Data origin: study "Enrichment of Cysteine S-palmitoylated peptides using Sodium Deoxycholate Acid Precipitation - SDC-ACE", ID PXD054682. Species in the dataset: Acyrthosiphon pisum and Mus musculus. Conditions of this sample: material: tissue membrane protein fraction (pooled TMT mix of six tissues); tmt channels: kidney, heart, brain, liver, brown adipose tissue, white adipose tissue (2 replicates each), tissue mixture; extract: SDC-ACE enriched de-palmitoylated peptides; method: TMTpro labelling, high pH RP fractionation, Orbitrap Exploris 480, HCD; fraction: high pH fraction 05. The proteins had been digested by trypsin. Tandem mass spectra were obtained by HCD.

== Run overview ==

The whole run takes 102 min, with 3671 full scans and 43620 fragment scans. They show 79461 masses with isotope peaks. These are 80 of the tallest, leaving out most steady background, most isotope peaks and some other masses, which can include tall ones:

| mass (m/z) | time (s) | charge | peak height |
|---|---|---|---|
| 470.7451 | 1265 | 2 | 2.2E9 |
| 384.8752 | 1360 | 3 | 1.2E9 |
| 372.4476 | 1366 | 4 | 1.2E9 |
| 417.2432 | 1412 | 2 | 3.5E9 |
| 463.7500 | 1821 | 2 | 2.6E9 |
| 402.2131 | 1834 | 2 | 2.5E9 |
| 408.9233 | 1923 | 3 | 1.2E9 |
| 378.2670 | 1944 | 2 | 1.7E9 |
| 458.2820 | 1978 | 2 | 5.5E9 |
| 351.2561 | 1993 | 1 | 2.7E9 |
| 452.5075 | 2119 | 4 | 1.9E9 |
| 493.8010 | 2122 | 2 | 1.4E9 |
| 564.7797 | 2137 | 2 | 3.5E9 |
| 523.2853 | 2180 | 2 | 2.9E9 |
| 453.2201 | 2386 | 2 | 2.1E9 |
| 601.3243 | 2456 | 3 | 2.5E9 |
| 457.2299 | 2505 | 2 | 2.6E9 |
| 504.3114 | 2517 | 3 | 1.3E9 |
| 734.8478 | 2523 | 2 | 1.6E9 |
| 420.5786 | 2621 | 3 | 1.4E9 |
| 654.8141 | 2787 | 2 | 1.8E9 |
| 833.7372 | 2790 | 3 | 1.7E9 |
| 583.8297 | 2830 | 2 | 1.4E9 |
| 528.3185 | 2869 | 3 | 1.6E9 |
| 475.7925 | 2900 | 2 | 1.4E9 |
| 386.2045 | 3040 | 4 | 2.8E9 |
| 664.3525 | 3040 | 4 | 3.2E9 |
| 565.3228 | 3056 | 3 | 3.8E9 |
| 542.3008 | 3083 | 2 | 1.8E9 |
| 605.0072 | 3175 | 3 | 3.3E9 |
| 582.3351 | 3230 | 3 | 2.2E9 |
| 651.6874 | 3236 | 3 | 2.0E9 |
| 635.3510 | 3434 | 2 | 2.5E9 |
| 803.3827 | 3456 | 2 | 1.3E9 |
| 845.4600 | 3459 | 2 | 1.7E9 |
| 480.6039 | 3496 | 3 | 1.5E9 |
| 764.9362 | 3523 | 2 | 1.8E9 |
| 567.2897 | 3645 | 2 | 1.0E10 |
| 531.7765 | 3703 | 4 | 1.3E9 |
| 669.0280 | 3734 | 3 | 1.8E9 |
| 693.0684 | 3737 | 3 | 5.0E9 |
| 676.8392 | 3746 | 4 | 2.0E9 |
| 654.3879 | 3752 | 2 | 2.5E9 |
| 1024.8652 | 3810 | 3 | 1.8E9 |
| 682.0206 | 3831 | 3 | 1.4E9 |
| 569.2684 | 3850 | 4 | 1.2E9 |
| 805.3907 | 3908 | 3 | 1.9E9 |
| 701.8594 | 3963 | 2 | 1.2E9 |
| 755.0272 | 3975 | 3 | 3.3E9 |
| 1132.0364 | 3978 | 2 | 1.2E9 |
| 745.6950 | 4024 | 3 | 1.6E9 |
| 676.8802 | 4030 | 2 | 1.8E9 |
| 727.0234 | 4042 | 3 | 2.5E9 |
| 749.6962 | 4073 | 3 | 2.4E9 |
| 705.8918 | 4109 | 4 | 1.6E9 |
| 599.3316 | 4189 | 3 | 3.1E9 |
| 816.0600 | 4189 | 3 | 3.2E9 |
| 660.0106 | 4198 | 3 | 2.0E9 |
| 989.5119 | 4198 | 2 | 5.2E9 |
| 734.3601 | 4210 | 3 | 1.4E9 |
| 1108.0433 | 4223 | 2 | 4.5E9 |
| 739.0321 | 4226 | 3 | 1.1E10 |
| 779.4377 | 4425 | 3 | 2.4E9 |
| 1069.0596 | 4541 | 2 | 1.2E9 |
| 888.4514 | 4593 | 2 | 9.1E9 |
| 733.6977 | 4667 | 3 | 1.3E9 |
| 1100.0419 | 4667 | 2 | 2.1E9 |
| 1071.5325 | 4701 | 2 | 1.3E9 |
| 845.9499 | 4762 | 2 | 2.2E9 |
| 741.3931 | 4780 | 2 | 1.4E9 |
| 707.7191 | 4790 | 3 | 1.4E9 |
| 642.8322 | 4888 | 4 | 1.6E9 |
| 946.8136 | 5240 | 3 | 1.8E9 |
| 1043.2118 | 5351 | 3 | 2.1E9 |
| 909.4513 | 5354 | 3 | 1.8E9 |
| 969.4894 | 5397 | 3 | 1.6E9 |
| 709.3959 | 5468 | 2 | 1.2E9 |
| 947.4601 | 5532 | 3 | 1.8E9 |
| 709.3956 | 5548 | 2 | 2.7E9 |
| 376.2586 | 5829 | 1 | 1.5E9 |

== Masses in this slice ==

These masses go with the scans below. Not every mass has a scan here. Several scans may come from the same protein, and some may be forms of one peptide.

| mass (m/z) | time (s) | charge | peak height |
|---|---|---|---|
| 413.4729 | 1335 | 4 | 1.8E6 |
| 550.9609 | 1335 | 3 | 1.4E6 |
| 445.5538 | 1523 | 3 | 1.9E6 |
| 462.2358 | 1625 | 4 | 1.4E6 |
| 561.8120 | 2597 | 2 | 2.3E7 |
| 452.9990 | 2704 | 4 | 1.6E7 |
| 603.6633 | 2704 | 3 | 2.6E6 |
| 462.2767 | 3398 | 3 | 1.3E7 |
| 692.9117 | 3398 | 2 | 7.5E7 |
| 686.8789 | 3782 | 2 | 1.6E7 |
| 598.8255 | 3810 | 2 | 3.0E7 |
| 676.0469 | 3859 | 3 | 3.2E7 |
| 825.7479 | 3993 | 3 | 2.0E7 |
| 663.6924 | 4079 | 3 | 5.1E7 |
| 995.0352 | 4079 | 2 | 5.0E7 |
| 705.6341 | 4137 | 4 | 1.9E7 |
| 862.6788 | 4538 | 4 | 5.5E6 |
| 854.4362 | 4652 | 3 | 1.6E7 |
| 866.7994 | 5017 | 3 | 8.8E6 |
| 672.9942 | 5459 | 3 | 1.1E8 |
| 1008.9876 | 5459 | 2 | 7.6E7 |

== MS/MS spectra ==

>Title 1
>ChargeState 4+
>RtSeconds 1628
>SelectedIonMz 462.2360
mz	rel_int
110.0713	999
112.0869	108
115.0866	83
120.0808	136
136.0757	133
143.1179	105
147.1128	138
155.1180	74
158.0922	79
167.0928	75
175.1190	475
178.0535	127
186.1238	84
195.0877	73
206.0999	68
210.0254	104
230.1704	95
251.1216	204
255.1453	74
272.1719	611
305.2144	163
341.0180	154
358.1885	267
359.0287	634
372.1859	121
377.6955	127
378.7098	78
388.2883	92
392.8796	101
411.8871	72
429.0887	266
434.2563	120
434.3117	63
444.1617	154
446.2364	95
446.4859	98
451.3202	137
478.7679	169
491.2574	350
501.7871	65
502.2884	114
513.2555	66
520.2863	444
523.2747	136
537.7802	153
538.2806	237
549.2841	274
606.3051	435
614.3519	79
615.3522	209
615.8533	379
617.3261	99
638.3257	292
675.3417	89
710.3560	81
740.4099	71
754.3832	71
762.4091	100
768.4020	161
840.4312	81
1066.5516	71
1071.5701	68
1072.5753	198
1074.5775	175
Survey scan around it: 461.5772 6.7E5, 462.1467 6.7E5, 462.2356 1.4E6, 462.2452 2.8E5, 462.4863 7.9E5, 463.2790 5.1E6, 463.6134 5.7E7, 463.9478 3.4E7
Peak assignments: 110.0713 -> immonium H, 112.0869 -> immonium R-NH3, 158.0922 -> y1-NH3, 175.1190 -> y1, 255.1453 -> y2-NH3, 272.1719 -> y2, 305.2144 -> cleaved tag, 372.1859 -> b4++, 378.7098 -> y6++, 434.2563 -> b1, 446.2364 -> precursor-CH4SO++++, 446.4859 -> precursor-CH4SO++++ iso1, 478.7679 -> y8++, 549.2841 -> b2, 606.3051 -> b3, 840.4312 -> y7-NH3
Possible peptides:
#1 [TMTpro]-EDGHM[Oxidation]VTARQEPR | 0.99
From: Mitochondrial amidoxime reducing component 2 (Mtarc2, Q922Q1)

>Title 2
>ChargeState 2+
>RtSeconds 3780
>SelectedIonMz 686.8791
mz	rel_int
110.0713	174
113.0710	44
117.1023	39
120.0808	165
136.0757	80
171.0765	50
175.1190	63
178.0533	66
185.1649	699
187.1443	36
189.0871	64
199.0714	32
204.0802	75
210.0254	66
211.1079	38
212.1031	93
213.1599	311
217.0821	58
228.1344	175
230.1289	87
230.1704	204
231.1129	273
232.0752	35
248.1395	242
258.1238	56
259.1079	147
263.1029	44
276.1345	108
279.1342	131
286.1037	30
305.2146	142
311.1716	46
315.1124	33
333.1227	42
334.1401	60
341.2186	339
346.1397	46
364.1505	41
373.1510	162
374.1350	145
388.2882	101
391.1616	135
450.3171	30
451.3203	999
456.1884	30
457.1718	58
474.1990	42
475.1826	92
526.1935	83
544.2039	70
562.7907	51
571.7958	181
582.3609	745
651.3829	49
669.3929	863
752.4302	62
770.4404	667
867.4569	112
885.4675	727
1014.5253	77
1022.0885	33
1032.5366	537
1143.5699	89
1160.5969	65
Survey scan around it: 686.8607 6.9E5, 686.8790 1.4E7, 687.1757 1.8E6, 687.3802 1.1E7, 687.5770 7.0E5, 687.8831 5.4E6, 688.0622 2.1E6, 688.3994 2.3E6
Peak assignments: 120.0808 -> immonium F, 171.0765 -> int(TS-H2O), 185.1649 -> a2, 189.0871 -> int(TS), 199.0714 -> int(DT-H2O), 213.1599 -> b2, 217.0821 -> int(DT), 228.1344 -> int(VQ), 248.1395 -> int(QF-CO), 263.1029 -> int(FD), 276.1345 -> int(QF), 305.2146 -> cleaved tag, 341.2186 -> b3, 346.1397 -> int(FDT-H2O), 364.1505 -> int(FDT), 391.1616 -> int(QFD), 451.3203 -> y1, 571.7958 -> y7-H2O++, 582.3609 -> y2, 651.3829 -> y3-H2O, 669.3929 -> y3, 752.4302 -> y4-H2O, 770.4404 -> y4, 867.4569 -> y5-H2O, 885.4675 -> y5, 1014.5253 -> y6-H2O, 1032.5366 -> y6, 1143.5699 -> y7-NH3, 1160.5969 -> y7
Possible peptides:
#1 LVQFDTSMK[TMTpro] | 0.99
From: Mitochondrial amidoxime reducing component 2 (Mtarc2, Q922Q1)

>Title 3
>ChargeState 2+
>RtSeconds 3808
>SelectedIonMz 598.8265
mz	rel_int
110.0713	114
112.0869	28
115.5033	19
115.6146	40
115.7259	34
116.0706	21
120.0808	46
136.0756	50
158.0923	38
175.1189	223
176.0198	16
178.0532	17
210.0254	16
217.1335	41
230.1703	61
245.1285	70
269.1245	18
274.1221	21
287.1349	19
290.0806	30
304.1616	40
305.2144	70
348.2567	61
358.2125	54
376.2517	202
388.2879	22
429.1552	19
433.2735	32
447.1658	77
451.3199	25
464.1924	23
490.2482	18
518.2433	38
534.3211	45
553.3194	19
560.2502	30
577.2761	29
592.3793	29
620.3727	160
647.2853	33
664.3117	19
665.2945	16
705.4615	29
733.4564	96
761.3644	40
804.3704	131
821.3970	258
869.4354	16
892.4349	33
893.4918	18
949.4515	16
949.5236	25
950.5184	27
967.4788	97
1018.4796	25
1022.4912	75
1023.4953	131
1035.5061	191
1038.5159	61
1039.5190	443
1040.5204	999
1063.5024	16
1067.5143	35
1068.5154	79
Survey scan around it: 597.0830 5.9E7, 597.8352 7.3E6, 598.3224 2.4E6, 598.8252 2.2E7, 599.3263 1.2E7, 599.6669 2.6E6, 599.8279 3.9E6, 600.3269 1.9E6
Peak assignments: 112.0869 -> immonium R-NH3, 120.0808 -> immonium F, 158.0923 -> y1-NH3, 175.1189 -> y1, 287.1349 -> y2-NH3, 304.1616 -> y2, 305.2144 -> cleaved tag, 348.2567 -> a1, 358.2125 -> int(PFL), 376.2517 -> b1, 447.1658 -> y3-NH3, 464.1924 -> y3, 518.2433 -> int(PFLC[Carbamidomethyl]), 560.2502 -> y4-NH3, 577.2761 -> y4, 592.3793 -> a3, 620.3727 -> b3, 647.2853 -> int(PFLC[Carbamidomethyl]E), 705.4615 -> a4, 733.4564 -> b4, 804.3704 -> y6-NH3, 821.3970 -> y6, 893.4918 -> b5
Possible peptides:
#1 [TMTpro]-APFLC[Carbamidomethyl]ER | 0.99
From: Thioredoxin domain-containing protein 9 (Txndc9, Q9CQ79)

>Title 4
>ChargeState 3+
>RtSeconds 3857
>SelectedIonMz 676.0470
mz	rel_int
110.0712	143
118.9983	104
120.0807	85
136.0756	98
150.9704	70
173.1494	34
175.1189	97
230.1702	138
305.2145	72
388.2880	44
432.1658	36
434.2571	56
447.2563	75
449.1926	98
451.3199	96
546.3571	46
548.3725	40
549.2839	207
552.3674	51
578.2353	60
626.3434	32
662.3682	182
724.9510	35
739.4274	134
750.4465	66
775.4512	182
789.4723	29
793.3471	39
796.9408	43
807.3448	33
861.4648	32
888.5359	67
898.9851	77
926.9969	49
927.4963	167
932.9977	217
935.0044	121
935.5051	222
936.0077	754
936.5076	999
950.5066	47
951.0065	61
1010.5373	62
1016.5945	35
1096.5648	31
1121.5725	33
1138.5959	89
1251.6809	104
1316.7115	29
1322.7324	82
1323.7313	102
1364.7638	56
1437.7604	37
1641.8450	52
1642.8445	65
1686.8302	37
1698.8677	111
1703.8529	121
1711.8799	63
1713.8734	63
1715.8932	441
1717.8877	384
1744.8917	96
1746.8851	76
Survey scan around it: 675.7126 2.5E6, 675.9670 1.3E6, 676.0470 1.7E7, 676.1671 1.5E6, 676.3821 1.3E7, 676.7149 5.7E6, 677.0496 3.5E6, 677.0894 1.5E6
Peak assignments: 175.1189 -> y1, 305.2145 -> cleaved tag, 432.1658 -> y3-NH3, 434.2571 -> b1, 449.1926 -> y3, 549.2839 -> b2, 578.2353 -> y4, 626.3434 -> y7++, 662.3682 -> b3, 724.9510 -> b7++, 739.4274 -> y9++, 775.4512 -> b4, 789.4723 -> b8++, 796.9408 -> y10++, 888.5359 -> b5, 1010.5373 -> y5, 1016.5945 -> b6, 1121.5725 -> y6-NH3, 1138.5959 -> y6, 1251.6809 -> y7, 1364.7638 -> y8
Possible peptides:
#1 [TMTpro]-EDLLLQK[TMTpro]ENC[Carbamidomethyl]R | 0.99
From: Sterile alpha motif domain-containing protein 9-like (Samd9l, Q69Z37)

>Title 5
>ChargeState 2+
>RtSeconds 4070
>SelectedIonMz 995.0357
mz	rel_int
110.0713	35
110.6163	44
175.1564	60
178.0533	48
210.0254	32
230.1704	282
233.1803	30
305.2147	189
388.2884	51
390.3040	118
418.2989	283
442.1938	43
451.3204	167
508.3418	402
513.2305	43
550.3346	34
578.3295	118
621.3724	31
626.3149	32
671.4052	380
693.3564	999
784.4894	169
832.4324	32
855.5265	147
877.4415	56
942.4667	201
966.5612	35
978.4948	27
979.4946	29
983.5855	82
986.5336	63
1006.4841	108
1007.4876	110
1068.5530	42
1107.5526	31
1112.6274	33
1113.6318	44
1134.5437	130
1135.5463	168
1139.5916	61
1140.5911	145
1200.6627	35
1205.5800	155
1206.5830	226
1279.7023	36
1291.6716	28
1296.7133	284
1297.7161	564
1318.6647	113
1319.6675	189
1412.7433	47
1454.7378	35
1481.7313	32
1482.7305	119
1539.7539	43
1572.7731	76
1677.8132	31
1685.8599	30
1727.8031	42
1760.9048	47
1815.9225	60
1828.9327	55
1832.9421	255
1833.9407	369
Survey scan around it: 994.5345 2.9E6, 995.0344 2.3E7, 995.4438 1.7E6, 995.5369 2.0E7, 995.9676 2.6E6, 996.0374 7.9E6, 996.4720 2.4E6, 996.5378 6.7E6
Peak assignments: 305.2147 -> cleaved tag, 390.3040 -> a1, 418.2989 -> b1, 442.1938 -> int(PSEQ), 451.3204 -> y1, 508.3418 -> y2, 513.2305 -> int(PSEQA), 550.3346 -> a2, 578.3295 -> b2, 626.3149 -> int(PSEQAL), 671.4052 -> y3, 693.3564 -> b3, 784.4894 -> y4, 855.5265 -> y5, 877.4415 -> b5, 966.5612 -> y6-NH3, 978.4948 -> a6, 979.4946 -> a6 iso1, 983.5855 -> y6, 1006.4841 -> b6, 1007.4876 -> b6 iso1, 1112.6274 -> y7, 1113.6318 -> y7 iso1, 1134.5437 -> b7, 1135.5463 -> b7 iso1, 1205.5800 -> b8, 1206.5830 -> b8 iso1, 1296.7133 -> y9, 1318.6647 -> b9, 1481.7313 -> b10
Possible peptides:
#1 [TMTpro]-LC[Carbamidomethyl]DPSEQALYGK[TMTpro] | 0.99
From: Mitochondrial amidoxime-reducing component 1 (Mtarc1, Q9CW42)

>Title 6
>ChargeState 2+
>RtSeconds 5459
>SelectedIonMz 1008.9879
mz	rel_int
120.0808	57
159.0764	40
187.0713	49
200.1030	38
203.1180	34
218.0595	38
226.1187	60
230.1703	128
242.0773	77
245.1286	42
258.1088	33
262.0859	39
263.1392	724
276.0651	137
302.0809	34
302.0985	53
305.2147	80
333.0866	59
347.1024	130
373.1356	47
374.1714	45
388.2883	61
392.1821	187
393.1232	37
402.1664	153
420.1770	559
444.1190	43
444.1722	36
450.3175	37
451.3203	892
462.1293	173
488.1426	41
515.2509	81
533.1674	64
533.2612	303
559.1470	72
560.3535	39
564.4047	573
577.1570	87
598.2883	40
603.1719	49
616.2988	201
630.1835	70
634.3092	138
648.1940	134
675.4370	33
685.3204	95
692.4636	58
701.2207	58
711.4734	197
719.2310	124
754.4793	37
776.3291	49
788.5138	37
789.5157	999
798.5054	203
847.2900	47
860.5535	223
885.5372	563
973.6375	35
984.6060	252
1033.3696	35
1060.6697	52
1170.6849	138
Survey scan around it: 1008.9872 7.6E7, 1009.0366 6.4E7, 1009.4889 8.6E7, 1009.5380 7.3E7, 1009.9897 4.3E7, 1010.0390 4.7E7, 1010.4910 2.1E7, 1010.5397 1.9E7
Peak assignments: 120.0808 -> immonium F, 159.0764 -> int(GE-CO), 187.0713 -> int(GE), 200.1030 -> int(AQ), 218.0595 -> int(C[Carbamidomethyl]G), 258.1088 -> int(DAA), 276.0651 -> b2, 302.0985 -> int(GED), 305.2147 -> cleaved tag, 333.0866 -> b3, 347.1024 -> int(C[Carbamidomethyl]GE), 373.1356 -> int(GEDA), 444.1190 -> b4-H2O, 451.3203 -> y1, 462.1293 -> b4, 559.1470 -> b5-H2O, 564.4047 -> y2, 577.1570 -> b5, 630.1835 -> b6-H2O, 648.1940 -> b6, 701.2207 -> b7-H2O, 711.4734 -> y3, 719.2310 -> b7, 798.5054 -> y4, 847.2900 -> b8, 885.5372 -> y5, 984.6060 -> y6, 1033.3696 -> b9, 1170.6849 -> y7
Possible peptides:
#1 DC[Carbamidomethyl]GEDAAQWVSSFLK[TMTpro] | 0.99
From: Mitochondrial amidoxime-reducing component 1 (Mtarc1, Q9CW42)

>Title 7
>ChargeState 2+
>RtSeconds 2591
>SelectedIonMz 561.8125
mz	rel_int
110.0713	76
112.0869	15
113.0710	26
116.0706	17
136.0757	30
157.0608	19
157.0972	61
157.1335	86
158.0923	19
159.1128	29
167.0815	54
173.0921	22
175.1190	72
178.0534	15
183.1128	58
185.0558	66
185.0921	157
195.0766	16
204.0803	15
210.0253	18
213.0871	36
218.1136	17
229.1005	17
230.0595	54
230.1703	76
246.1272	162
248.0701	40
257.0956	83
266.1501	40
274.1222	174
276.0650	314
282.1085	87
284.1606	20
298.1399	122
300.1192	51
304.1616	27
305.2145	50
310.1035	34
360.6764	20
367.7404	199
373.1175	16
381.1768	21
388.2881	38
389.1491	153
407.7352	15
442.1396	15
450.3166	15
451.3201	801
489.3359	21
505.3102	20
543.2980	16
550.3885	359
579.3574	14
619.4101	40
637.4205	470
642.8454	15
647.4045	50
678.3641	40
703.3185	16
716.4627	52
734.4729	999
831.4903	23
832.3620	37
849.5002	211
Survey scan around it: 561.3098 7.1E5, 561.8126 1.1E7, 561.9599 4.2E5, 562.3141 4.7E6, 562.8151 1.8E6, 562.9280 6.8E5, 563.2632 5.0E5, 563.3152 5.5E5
Peak assignments: 157.0972 -> int(PS-CO), 167.0815 -> int(PS-H2O), 185.0921 -> int(PS), 213.0871 -> int(DP), 246.1272 -> a2, 248.0701 -> int(C[Carbamidomethyl]D-CO), 266.1501 -> int(PSV-H2O), 274.1222 -> b2, 276.0650 -> int(C[Carbamidomethyl]D), 282.1085 -> int(DPS-H2O), 284.1606 -> int(PSV), 300.1192 -> int(DPS), 305.2145 -> cleaved tag, 367.7404 -> y4++, 373.1175 -> int(C[Carbamidomethyl]DP), 389.1491 -> b3, 451.3201 -> y1, 550.3885 -> y2, 619.4101 -> y3-H2O, 637.4205 -> y3, 716.4627 -> y4-H2O, 734.4729 -> y4, 831.4903 -> y5-H2O, 849.5002 -> y5
Possible peptides:
#1 LC[Carbamidomethyl]DPSVK[TMTpro] | 0.95
From: Mitochondrial amidoxime reducing component 2 (Mtarc2, Q922Q1) (or a close relative)

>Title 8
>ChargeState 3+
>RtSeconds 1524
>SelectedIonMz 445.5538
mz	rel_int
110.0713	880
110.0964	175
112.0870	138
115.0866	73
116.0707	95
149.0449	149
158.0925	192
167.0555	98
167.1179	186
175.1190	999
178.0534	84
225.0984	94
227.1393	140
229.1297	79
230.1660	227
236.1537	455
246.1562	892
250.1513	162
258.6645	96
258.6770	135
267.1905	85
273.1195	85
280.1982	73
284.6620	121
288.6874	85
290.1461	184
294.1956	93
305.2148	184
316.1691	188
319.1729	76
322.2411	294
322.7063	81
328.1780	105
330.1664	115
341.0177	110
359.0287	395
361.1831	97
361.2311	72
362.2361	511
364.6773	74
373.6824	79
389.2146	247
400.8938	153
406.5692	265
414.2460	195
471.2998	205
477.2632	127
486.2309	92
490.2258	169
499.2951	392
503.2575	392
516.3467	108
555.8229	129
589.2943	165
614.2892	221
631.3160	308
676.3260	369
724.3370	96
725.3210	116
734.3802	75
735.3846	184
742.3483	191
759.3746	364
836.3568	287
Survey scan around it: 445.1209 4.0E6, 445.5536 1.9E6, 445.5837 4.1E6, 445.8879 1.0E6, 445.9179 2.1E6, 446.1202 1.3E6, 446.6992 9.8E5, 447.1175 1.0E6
Peak assignments: 110.0713 -> immonium H, 112.0870 -> immonium R-NH3, 158.0925 -> y1-NH3, 175.1190 -> y1, 229.1297 -> y2-NH3, 246.1562 -> y2, 250.1513 -> b2++, 305.2148 -> cleaved tag, 330.1664 -> b3++, 361.1831 -> y3, 362.2361 -> b1, 364.6773 -> b4-H2O++, 373.6824 -> b4++, 471.2998 -> a2, 490.2258 -> y4, 499.2951 -> b2, 589.2943 -> y5, 676.3260 -> y6, 836.3568 -> y7
Possible peptides:
#1 [TMTpro]-GHC[Carbamidomethyl]SVEDAR | 0.99
From: Isoform 2 of Interferon-stimulated gene 20 kDa protein (Isg20, Q9JL16-2) (or a close relative)

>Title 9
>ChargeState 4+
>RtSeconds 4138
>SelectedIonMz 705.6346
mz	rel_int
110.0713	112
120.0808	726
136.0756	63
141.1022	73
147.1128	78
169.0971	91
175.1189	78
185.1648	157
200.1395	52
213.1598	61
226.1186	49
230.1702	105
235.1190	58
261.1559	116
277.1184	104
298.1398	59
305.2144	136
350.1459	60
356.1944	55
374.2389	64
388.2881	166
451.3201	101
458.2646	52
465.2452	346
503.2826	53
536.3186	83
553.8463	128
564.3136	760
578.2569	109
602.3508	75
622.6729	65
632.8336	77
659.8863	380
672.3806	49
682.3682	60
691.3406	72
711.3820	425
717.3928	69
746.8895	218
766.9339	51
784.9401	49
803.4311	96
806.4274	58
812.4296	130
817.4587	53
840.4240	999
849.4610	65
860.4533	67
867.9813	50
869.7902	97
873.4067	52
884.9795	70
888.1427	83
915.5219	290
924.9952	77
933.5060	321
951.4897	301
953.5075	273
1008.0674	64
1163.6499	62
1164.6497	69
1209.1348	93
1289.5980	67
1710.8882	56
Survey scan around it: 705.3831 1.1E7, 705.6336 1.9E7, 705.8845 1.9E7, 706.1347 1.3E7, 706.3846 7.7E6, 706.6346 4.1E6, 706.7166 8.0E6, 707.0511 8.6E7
Peak assignments: 185.1648 -> a2, 213.1598 -> b2, 305.2144 -> cleaved tag, 451.3201 -> y1, 553.8463 -> y7++, 602.3508 -> y8-H2O++, 659.8863 -> y9++, 717.3928 -> y10++, 766.9339 -> y11++, 817.4587 -> y12++, 867.9813 -> y13++, 869.7902 -> y20+++, 873.4067 -> b7, 915.5219 -> y14-H2O++
Possible peptides:
#1 VLSC[Carbamidomethyl]PRC[Carbamidomethyl]VLTTVDPDTGIIDRK[TMTpro] | 0.90
From: Mitochondrial amidoxime reducing component 2 (Mtarc2, Q922Q1)

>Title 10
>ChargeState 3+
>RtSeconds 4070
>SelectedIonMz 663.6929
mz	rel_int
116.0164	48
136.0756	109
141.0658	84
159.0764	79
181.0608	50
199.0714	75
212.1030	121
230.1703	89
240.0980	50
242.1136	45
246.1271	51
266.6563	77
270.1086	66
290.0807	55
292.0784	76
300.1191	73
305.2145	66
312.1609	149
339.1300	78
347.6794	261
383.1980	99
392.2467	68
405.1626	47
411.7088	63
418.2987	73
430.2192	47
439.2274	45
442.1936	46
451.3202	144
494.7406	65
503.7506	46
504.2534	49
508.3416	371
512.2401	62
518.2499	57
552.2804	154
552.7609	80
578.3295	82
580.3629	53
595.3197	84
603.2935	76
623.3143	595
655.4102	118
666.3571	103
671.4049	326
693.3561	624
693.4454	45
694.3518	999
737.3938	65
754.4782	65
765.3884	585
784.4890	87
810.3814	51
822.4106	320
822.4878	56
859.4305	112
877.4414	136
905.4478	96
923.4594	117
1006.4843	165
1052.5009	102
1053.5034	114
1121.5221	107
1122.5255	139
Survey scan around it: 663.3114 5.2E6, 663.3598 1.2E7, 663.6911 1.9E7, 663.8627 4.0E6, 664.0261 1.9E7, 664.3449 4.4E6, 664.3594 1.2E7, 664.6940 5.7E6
Same neutral mass as scan 5, in a different charge state and at about the same time. Recurring here: scan 5's b2, b3, b5, b6, y1, y2, y3 and y4.
Peak assignments: 136.0756 -> immonium Y, 300.1191 -> int(DPS), 305.2145 -> cleaved tag, 418.2987 -> b1, 442.1936 -> int(PSEQ), 451.3202 -> y1, 508.3416 -> y2, 578.3295 -> b2, 671.4049 -> y3, 693.3561 -> b3, 784.4890 -> y4, 859.4305 -> b5-H2O, 877.4414 -> b5, 1006.4843 -> b6
Possible peptides:
#1 [TMTpro]-LC[Carbamidomethyl]DPSEQALYGK[TMTpro] | 0.99
From: Mitochondrial amidoxime-reducing component 1 (Mtarc1, Q9CW42)

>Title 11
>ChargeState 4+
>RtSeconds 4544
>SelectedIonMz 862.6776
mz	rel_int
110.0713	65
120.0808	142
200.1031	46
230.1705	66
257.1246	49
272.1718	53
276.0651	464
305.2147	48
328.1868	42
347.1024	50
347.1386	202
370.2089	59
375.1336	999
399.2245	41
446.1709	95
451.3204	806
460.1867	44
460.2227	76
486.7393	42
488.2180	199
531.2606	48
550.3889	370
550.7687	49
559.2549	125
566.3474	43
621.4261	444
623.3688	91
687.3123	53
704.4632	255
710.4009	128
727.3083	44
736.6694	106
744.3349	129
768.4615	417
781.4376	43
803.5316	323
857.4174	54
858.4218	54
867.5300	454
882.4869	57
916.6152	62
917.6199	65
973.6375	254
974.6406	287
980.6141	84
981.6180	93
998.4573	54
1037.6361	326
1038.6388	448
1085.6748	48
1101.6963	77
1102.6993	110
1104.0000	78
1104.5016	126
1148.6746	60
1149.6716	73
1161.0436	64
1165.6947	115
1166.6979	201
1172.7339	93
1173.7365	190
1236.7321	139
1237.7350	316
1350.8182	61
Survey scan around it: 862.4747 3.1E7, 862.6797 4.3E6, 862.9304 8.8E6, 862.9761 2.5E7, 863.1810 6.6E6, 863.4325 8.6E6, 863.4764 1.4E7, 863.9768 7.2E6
Peak assignments: 110.0713 -> immonium H, 120.0808 -> immonium F, 305.2147 -> cleaved tag, 451.3204 -> y1, 486.7393 -> b7++, 550.7687 -> b8++, 566.3474 -> y2, 623.3688 -> y3, 710.4009 -> y4, 781.4376 -> y5, 858.4218 -> precursor-NH3++++, 882.4869 -> y6, 1104.0000 -> b17++, 1104.5016 -> b17++ iso1
Possible peptides:
#1 [TMTpro]-GHGDSVDQLC[Carbamidomethyl]WHPSNPDLFVTASGDK[TMTpro] | 0.90
From: THO complex subunit 3 (Thoc3, Q8VE80)

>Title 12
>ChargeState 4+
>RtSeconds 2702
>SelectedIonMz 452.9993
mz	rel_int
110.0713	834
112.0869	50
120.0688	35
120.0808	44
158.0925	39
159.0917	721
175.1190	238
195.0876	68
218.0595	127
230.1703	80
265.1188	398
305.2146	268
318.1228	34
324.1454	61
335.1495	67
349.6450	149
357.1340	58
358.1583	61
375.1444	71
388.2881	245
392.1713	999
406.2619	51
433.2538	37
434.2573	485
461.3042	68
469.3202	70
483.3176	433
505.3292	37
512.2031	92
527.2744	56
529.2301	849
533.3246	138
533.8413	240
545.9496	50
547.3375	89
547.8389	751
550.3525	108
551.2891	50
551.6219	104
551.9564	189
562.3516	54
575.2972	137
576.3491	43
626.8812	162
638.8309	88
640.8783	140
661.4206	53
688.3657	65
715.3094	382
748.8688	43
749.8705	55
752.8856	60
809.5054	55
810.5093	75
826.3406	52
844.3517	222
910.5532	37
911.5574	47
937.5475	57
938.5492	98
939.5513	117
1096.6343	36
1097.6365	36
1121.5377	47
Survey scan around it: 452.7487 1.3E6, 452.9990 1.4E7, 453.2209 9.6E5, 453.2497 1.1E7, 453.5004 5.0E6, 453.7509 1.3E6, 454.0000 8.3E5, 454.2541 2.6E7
Peak assignments: 110.0713 -> immonium H, 112.0869 -> immonium R-NH3, 158.0925 -> y1-NH3, 159.0917 -> immonium W, 175.1190 -> y1, 195.0876 -> int(HG), 218.0595 -> int(GC[Carbamidomethyl]), 265.1188 -> y4++, 305.2146 -> cleaved tag, 318.1228 -> y2-NH3, 324.1454 -> int(WH), 335.1495 -> y2, 349.6450 -> y5-NH3++, 358.1583 -> y5++, 375.1444 -> y3-NH3, 392.1713 -> y3, 406.2619 -> a1, 434.2573 -> b1, 483.3176 -> b3++, 505.3292 -> a2, 512.2031 -> y4-NH3, 529.2301 -> y4, 533.3246 -> b2, 547.8389 -> b4++, 562.3516 -> int(K[TMTpro]E), 638.8309 -> y7++, 640.8783 -> b5++, 661.4206 -> int(VK[TMTpro]E), 688.3657 -> y8++, 715.3094 -> y5, 826.3406 -> y6-H2O, 844.3517 -> y6
Possible peptides:
#1 [TMTpro]-EVK[TMTpro]EWHGC[Carbamidomethyl]R | 0.99
From: ATP-dependent RNA helicase DDX1 (Ddx1, Q91VR5)

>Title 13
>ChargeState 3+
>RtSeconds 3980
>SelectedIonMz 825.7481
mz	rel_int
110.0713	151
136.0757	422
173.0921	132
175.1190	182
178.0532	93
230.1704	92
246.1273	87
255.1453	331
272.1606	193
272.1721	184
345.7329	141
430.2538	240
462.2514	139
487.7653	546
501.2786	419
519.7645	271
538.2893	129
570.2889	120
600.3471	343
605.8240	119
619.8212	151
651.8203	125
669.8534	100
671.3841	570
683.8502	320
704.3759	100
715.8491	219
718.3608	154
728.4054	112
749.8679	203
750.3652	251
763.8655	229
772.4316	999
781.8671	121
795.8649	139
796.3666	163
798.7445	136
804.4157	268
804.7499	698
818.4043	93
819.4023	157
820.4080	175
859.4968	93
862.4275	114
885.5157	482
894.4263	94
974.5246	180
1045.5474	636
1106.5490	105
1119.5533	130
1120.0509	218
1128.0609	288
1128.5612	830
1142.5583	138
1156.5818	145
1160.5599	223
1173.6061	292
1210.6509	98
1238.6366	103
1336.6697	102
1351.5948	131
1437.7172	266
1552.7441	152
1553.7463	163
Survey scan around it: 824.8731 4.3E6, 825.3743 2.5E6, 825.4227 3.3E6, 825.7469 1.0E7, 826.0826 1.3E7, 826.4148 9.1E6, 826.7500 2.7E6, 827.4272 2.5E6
Peak assignments: 136.0757 -> immonium Y, 173.0921 -> int(TA), 175.1190 -> y1, 255.1453 -> y2-NH3, 272.1606 -> int(TAV), 272.1721 -> y2, 462.2514 -> b5++, 501.2786 -> y5, 519.7645 -> b6++, 570.2889 -> b7++, 600.3471 -> y6, 651.8203 -> b8++, 671.3841 -> y7, 715.8491 -> b9++, 772.4316 -> y8, 795.8649 -> b10++, 796.3666 -> b10++ iso1, 804.4157 -> precursor-CH4SO+++, 804.7499 -> precursor-CH4SO+++ iso1, 859.4968 -> b5-CH4SO, 885.5157 -> y9, 894.4263 -> b12-NH3++, 974.5246 -> b6-CH4SO, 1045.5474 -> y10, 1142.5583 -> b18-NH3++, 1156.5818 -> y11-NH3, 1173.6061 -> y11, 1238.6366 -> b8-CH4SO, 1336.6697 -> y12, 1437.7172 -> y13, 1552.7441 -> y14, 1553.7463 -> y14 iso1
Possible peptides:
#1 [TMTpro]-RSM[Oxidation]IDDTYQC[Carbamidomethyl]LTAVAGTPR | 0.99
From: Neurochondrin (Ncdn, Q9Z0E0)

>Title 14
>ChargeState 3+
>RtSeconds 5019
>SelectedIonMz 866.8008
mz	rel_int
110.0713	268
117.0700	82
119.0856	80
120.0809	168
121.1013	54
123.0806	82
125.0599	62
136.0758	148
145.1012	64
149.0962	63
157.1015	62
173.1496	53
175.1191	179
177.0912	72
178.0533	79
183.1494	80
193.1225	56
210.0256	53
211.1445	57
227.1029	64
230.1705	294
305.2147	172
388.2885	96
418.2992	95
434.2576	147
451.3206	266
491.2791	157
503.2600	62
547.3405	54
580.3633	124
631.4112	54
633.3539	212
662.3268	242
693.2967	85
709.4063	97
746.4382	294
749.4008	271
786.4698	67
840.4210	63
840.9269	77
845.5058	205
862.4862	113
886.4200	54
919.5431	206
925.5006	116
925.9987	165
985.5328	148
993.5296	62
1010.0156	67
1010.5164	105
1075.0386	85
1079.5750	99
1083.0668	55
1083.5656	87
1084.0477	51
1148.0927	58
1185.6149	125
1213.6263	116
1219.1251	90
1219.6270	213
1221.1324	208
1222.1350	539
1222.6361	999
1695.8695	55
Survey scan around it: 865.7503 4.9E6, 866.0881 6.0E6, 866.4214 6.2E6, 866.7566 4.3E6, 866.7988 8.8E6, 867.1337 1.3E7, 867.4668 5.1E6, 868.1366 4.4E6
Peak assignments: 305.2147 -> cleaved tag, 434.2576 -> b1, 451.3206 -> y1, 547.3405 -> b2, 580.3633 -> y2, 709.4063 -> y3, 749.4008 -> b4, 840.4210 -> b11++, 840.9269 -> b11++ iso1, 862.4862 -> b5, 919.5431 -> y5, 925.5006 -> y12++, 925.9987 -> y12++ iso1, 993.5296 -> b6, 1010.0156 -> b14++, 1010.5164 -> b14++ iso1, 1079.5750 -> y6, 1083.0668 -> y15++, 1083.5656 -> y15++ iso1
Possible peptides:
#1 [TMTpro]-ELSDIMREQIC[Carbamidomethyl]PLEEK[TMTpro] | 0.99
From: Isoform 2 of Dedicator of cytokinesis protein 9 (Dock9, Q8BIK4-2) (or a close relative)

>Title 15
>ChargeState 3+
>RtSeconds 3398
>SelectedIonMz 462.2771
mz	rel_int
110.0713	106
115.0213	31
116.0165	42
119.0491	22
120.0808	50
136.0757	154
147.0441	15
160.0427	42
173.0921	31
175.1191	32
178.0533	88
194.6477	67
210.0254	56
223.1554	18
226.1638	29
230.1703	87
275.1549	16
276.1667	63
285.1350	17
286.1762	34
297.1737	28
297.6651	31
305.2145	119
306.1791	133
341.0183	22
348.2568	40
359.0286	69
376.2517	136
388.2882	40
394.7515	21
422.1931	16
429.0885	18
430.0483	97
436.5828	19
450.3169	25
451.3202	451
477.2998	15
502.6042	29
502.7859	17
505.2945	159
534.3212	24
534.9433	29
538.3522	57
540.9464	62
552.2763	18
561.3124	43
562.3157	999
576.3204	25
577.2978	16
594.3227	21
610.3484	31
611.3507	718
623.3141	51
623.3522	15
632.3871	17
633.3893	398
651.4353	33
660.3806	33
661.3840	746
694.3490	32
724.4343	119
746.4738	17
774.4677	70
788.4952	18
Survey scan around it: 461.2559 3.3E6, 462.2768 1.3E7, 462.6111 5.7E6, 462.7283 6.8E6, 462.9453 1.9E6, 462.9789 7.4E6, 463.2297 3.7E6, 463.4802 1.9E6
Peak assignments: 226.1638 -> y1++, 297.6651 -> y2-NH3++, 305.2145 -> cleaved tag, 306.1791 -> y2++, 348.2568 -> a1, 376.2517 -> b1, 451.3202 -> y1, 477.2998 -> a2, 505.2945 -> b2, 534.3212 -> a3, 562.3157 -> b3, 594.3227 -> y2-NH3, 611.3507 -> y2, 633.3893 -> a4, 661.3840 -> b4, 724.4343 -> y3, 746.4738 -> a5, 774.4677 -> b5
Possible peptides:
#1 [TMTpro]-AEGVIC[Carbamidomethyl]K[TMTpro] | 0.98
From: Retinol-binding protein 1 (Rbp1, Q00915)

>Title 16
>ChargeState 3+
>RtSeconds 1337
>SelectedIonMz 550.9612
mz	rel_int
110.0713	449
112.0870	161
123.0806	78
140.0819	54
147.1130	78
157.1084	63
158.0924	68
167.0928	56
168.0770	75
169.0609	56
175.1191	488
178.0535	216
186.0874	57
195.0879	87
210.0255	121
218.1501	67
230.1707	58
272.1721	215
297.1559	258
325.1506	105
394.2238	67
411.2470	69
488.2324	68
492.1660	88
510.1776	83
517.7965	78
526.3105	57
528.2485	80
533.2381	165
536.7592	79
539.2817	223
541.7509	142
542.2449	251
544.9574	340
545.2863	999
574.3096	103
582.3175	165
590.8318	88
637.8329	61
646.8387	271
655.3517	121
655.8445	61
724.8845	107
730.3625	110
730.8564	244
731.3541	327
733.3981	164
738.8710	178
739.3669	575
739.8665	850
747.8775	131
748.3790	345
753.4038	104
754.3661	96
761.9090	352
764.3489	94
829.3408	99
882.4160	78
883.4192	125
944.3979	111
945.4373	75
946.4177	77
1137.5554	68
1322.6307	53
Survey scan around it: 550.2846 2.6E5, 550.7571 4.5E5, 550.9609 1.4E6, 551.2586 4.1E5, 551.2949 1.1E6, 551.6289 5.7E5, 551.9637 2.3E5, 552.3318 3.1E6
Peak assignments: 112.0870 -> immonium R-NH3, 157.1084 -> y1-H2O, 158.0924 -> a2, 168.0770 -> b2-H2O, 169.0609 -> b2-NH3, 175.1191 -> y1, 186.0874 -> b2, 325.1506 -> b4-NH3, 517.7965 -> y5-NH3++, 526.3105 -> y5++, 544.9574 -> precursor-H2O+++, 545.2863 -> precursor-NH3+++, 582.3175 -> y6-NH3++, 590.8318 -> y6++, 646.8387 -> y7-NH3++, 655.3517 -> y7++, 724.8845 -> y9-NH3++, 730.3625 -> b10-NH3++, 733.3981 -> y9++, 761.9090 -> y10++
Possible peptides:
#1 QGGVEEQC[Carbamidomethyl]K[TMTpro]RR | 0.99
From: Isoform 2 of Dedicator of cytokinesis protein 9 (Dock9, Q8BIK4-2) (or a close relative)

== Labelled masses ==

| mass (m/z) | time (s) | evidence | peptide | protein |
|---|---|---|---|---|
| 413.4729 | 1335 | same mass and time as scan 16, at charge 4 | QGGVEEQC[Carbamidomethyl]K[TMTpro]RR | Dock9 (or a close relative) |
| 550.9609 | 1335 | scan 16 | QGGVEEQC[Carbamidomethyl]K[TMTpro]RR | Dock9 (or a close relative) |
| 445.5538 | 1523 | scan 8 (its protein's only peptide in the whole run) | [TMTpro]-GHC[Carbamidomethyl]SVEDAR | Isg20 (or a close relative) (rests on one peptide) |
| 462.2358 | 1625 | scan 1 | [TMTpro]-EDGHM[Oxidation]VTARQEPR | Mtarc2 |
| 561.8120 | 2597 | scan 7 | LC[Carbamidomethyl]DPSVK[TMTpro] | Mtarc2 (or a close relative) |
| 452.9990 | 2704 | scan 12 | [TMTpro]-EVK[TMTpro]EWHGC[Carbamidomethyl]R | Ddx1 |
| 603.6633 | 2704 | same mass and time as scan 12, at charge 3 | [TMTpro]-EVK[TMTpro]EWHGC[Carbamidomethyl]R | Ddx1 |
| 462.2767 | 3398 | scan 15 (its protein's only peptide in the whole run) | [TMTpro]-AEGVIC[Carbamidomethyl]K[TMTpro] | Rbp1 (rests on one peptide) |
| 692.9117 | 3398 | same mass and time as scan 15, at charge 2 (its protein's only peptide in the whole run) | [TMTpro]-AEGVIC[Carbamidomethyl]K[TMTpro] | Rbp1 (rests on one peptide) |
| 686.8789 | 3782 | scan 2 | LVQFDTSMK[TMTpro] | Mtarc2 |
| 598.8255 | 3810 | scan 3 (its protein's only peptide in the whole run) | [TMTpro]-APFLC[Carbamidomethyl]ER | Txndc9 (rests on one peptide) |
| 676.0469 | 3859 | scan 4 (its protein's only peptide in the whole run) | [TMTpro]-EDLLLQK[TMTpro]ENC[Carbamidomethyl]R | Samd9l (rests on one peptide) |
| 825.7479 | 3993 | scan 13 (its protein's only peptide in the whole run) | [TMTpro]-RSM[Oxidation]IDDTYQC[Carbamidomethyl]LTAVAGTPR | Ncdn (rests on one peptide) |
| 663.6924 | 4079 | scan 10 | [TMTpro]-LC[Carbamidomethyl]DPSEQALYGK[TMTpro] | Mtarc1 |
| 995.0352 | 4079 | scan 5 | [TMTpro]-LC[Carbamidomethyl]DPSEQALYGK[TMTpro] | Mtarc1 |
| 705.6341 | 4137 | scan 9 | VLSC[Carbamidomethyl]PRC[Carbamidomethyl]VLTTVDPDTGIIDRK[TMTpro] | Mtarc2 |
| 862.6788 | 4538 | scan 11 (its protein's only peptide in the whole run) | [TMTpro]-GHGDSVDQLC[Carbamidomethyl]WHPSNPDLFVTASGDK[TMTpro] | Thoc3 (rests on one peptide) |
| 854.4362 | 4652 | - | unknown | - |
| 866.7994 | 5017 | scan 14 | [TMTpro]-ELSDIMREQIC[Carbamidomethyl]PLEEK[TMTpro] | Dock9 (or a close relative) |
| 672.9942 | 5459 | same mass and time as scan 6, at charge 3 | DC[Carbamidomethyl]GEDAAQWVSSFLK[TMTpro] | Mtarc1 |
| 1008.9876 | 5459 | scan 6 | DC[Carbamidomethyl]GEDAAQWVSSFLK[TMTpro] | Mtarc1 |

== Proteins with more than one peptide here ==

- Scans 1, 2, 7 and 9: 4 peptides of Mitochondrial amidoxime reducing component 2 (Mtarc2, Q922Q1). These scans cover residues 98-110, 179-187, 268-289 and 300-306 of its 338 residues. 1 of the peptides could also come from a close relative.
- Scans 5, 6 and 10: 2 peptides of Mitochondrial amidoxime-reducing component 1 (Mtarc1, Q9CW42). These scans cover residues 163-177 and 302-313 of its 340 residues.
- Scans 14 and 16: 2 peptides of Isoform 2 of Dedicator of cytokinesis protein 9 (Dock9, Q8BIK4-2). These scans cover residues 1930-1940 and 2080-2095 of its 2128 residues. Each could also come from a close relative.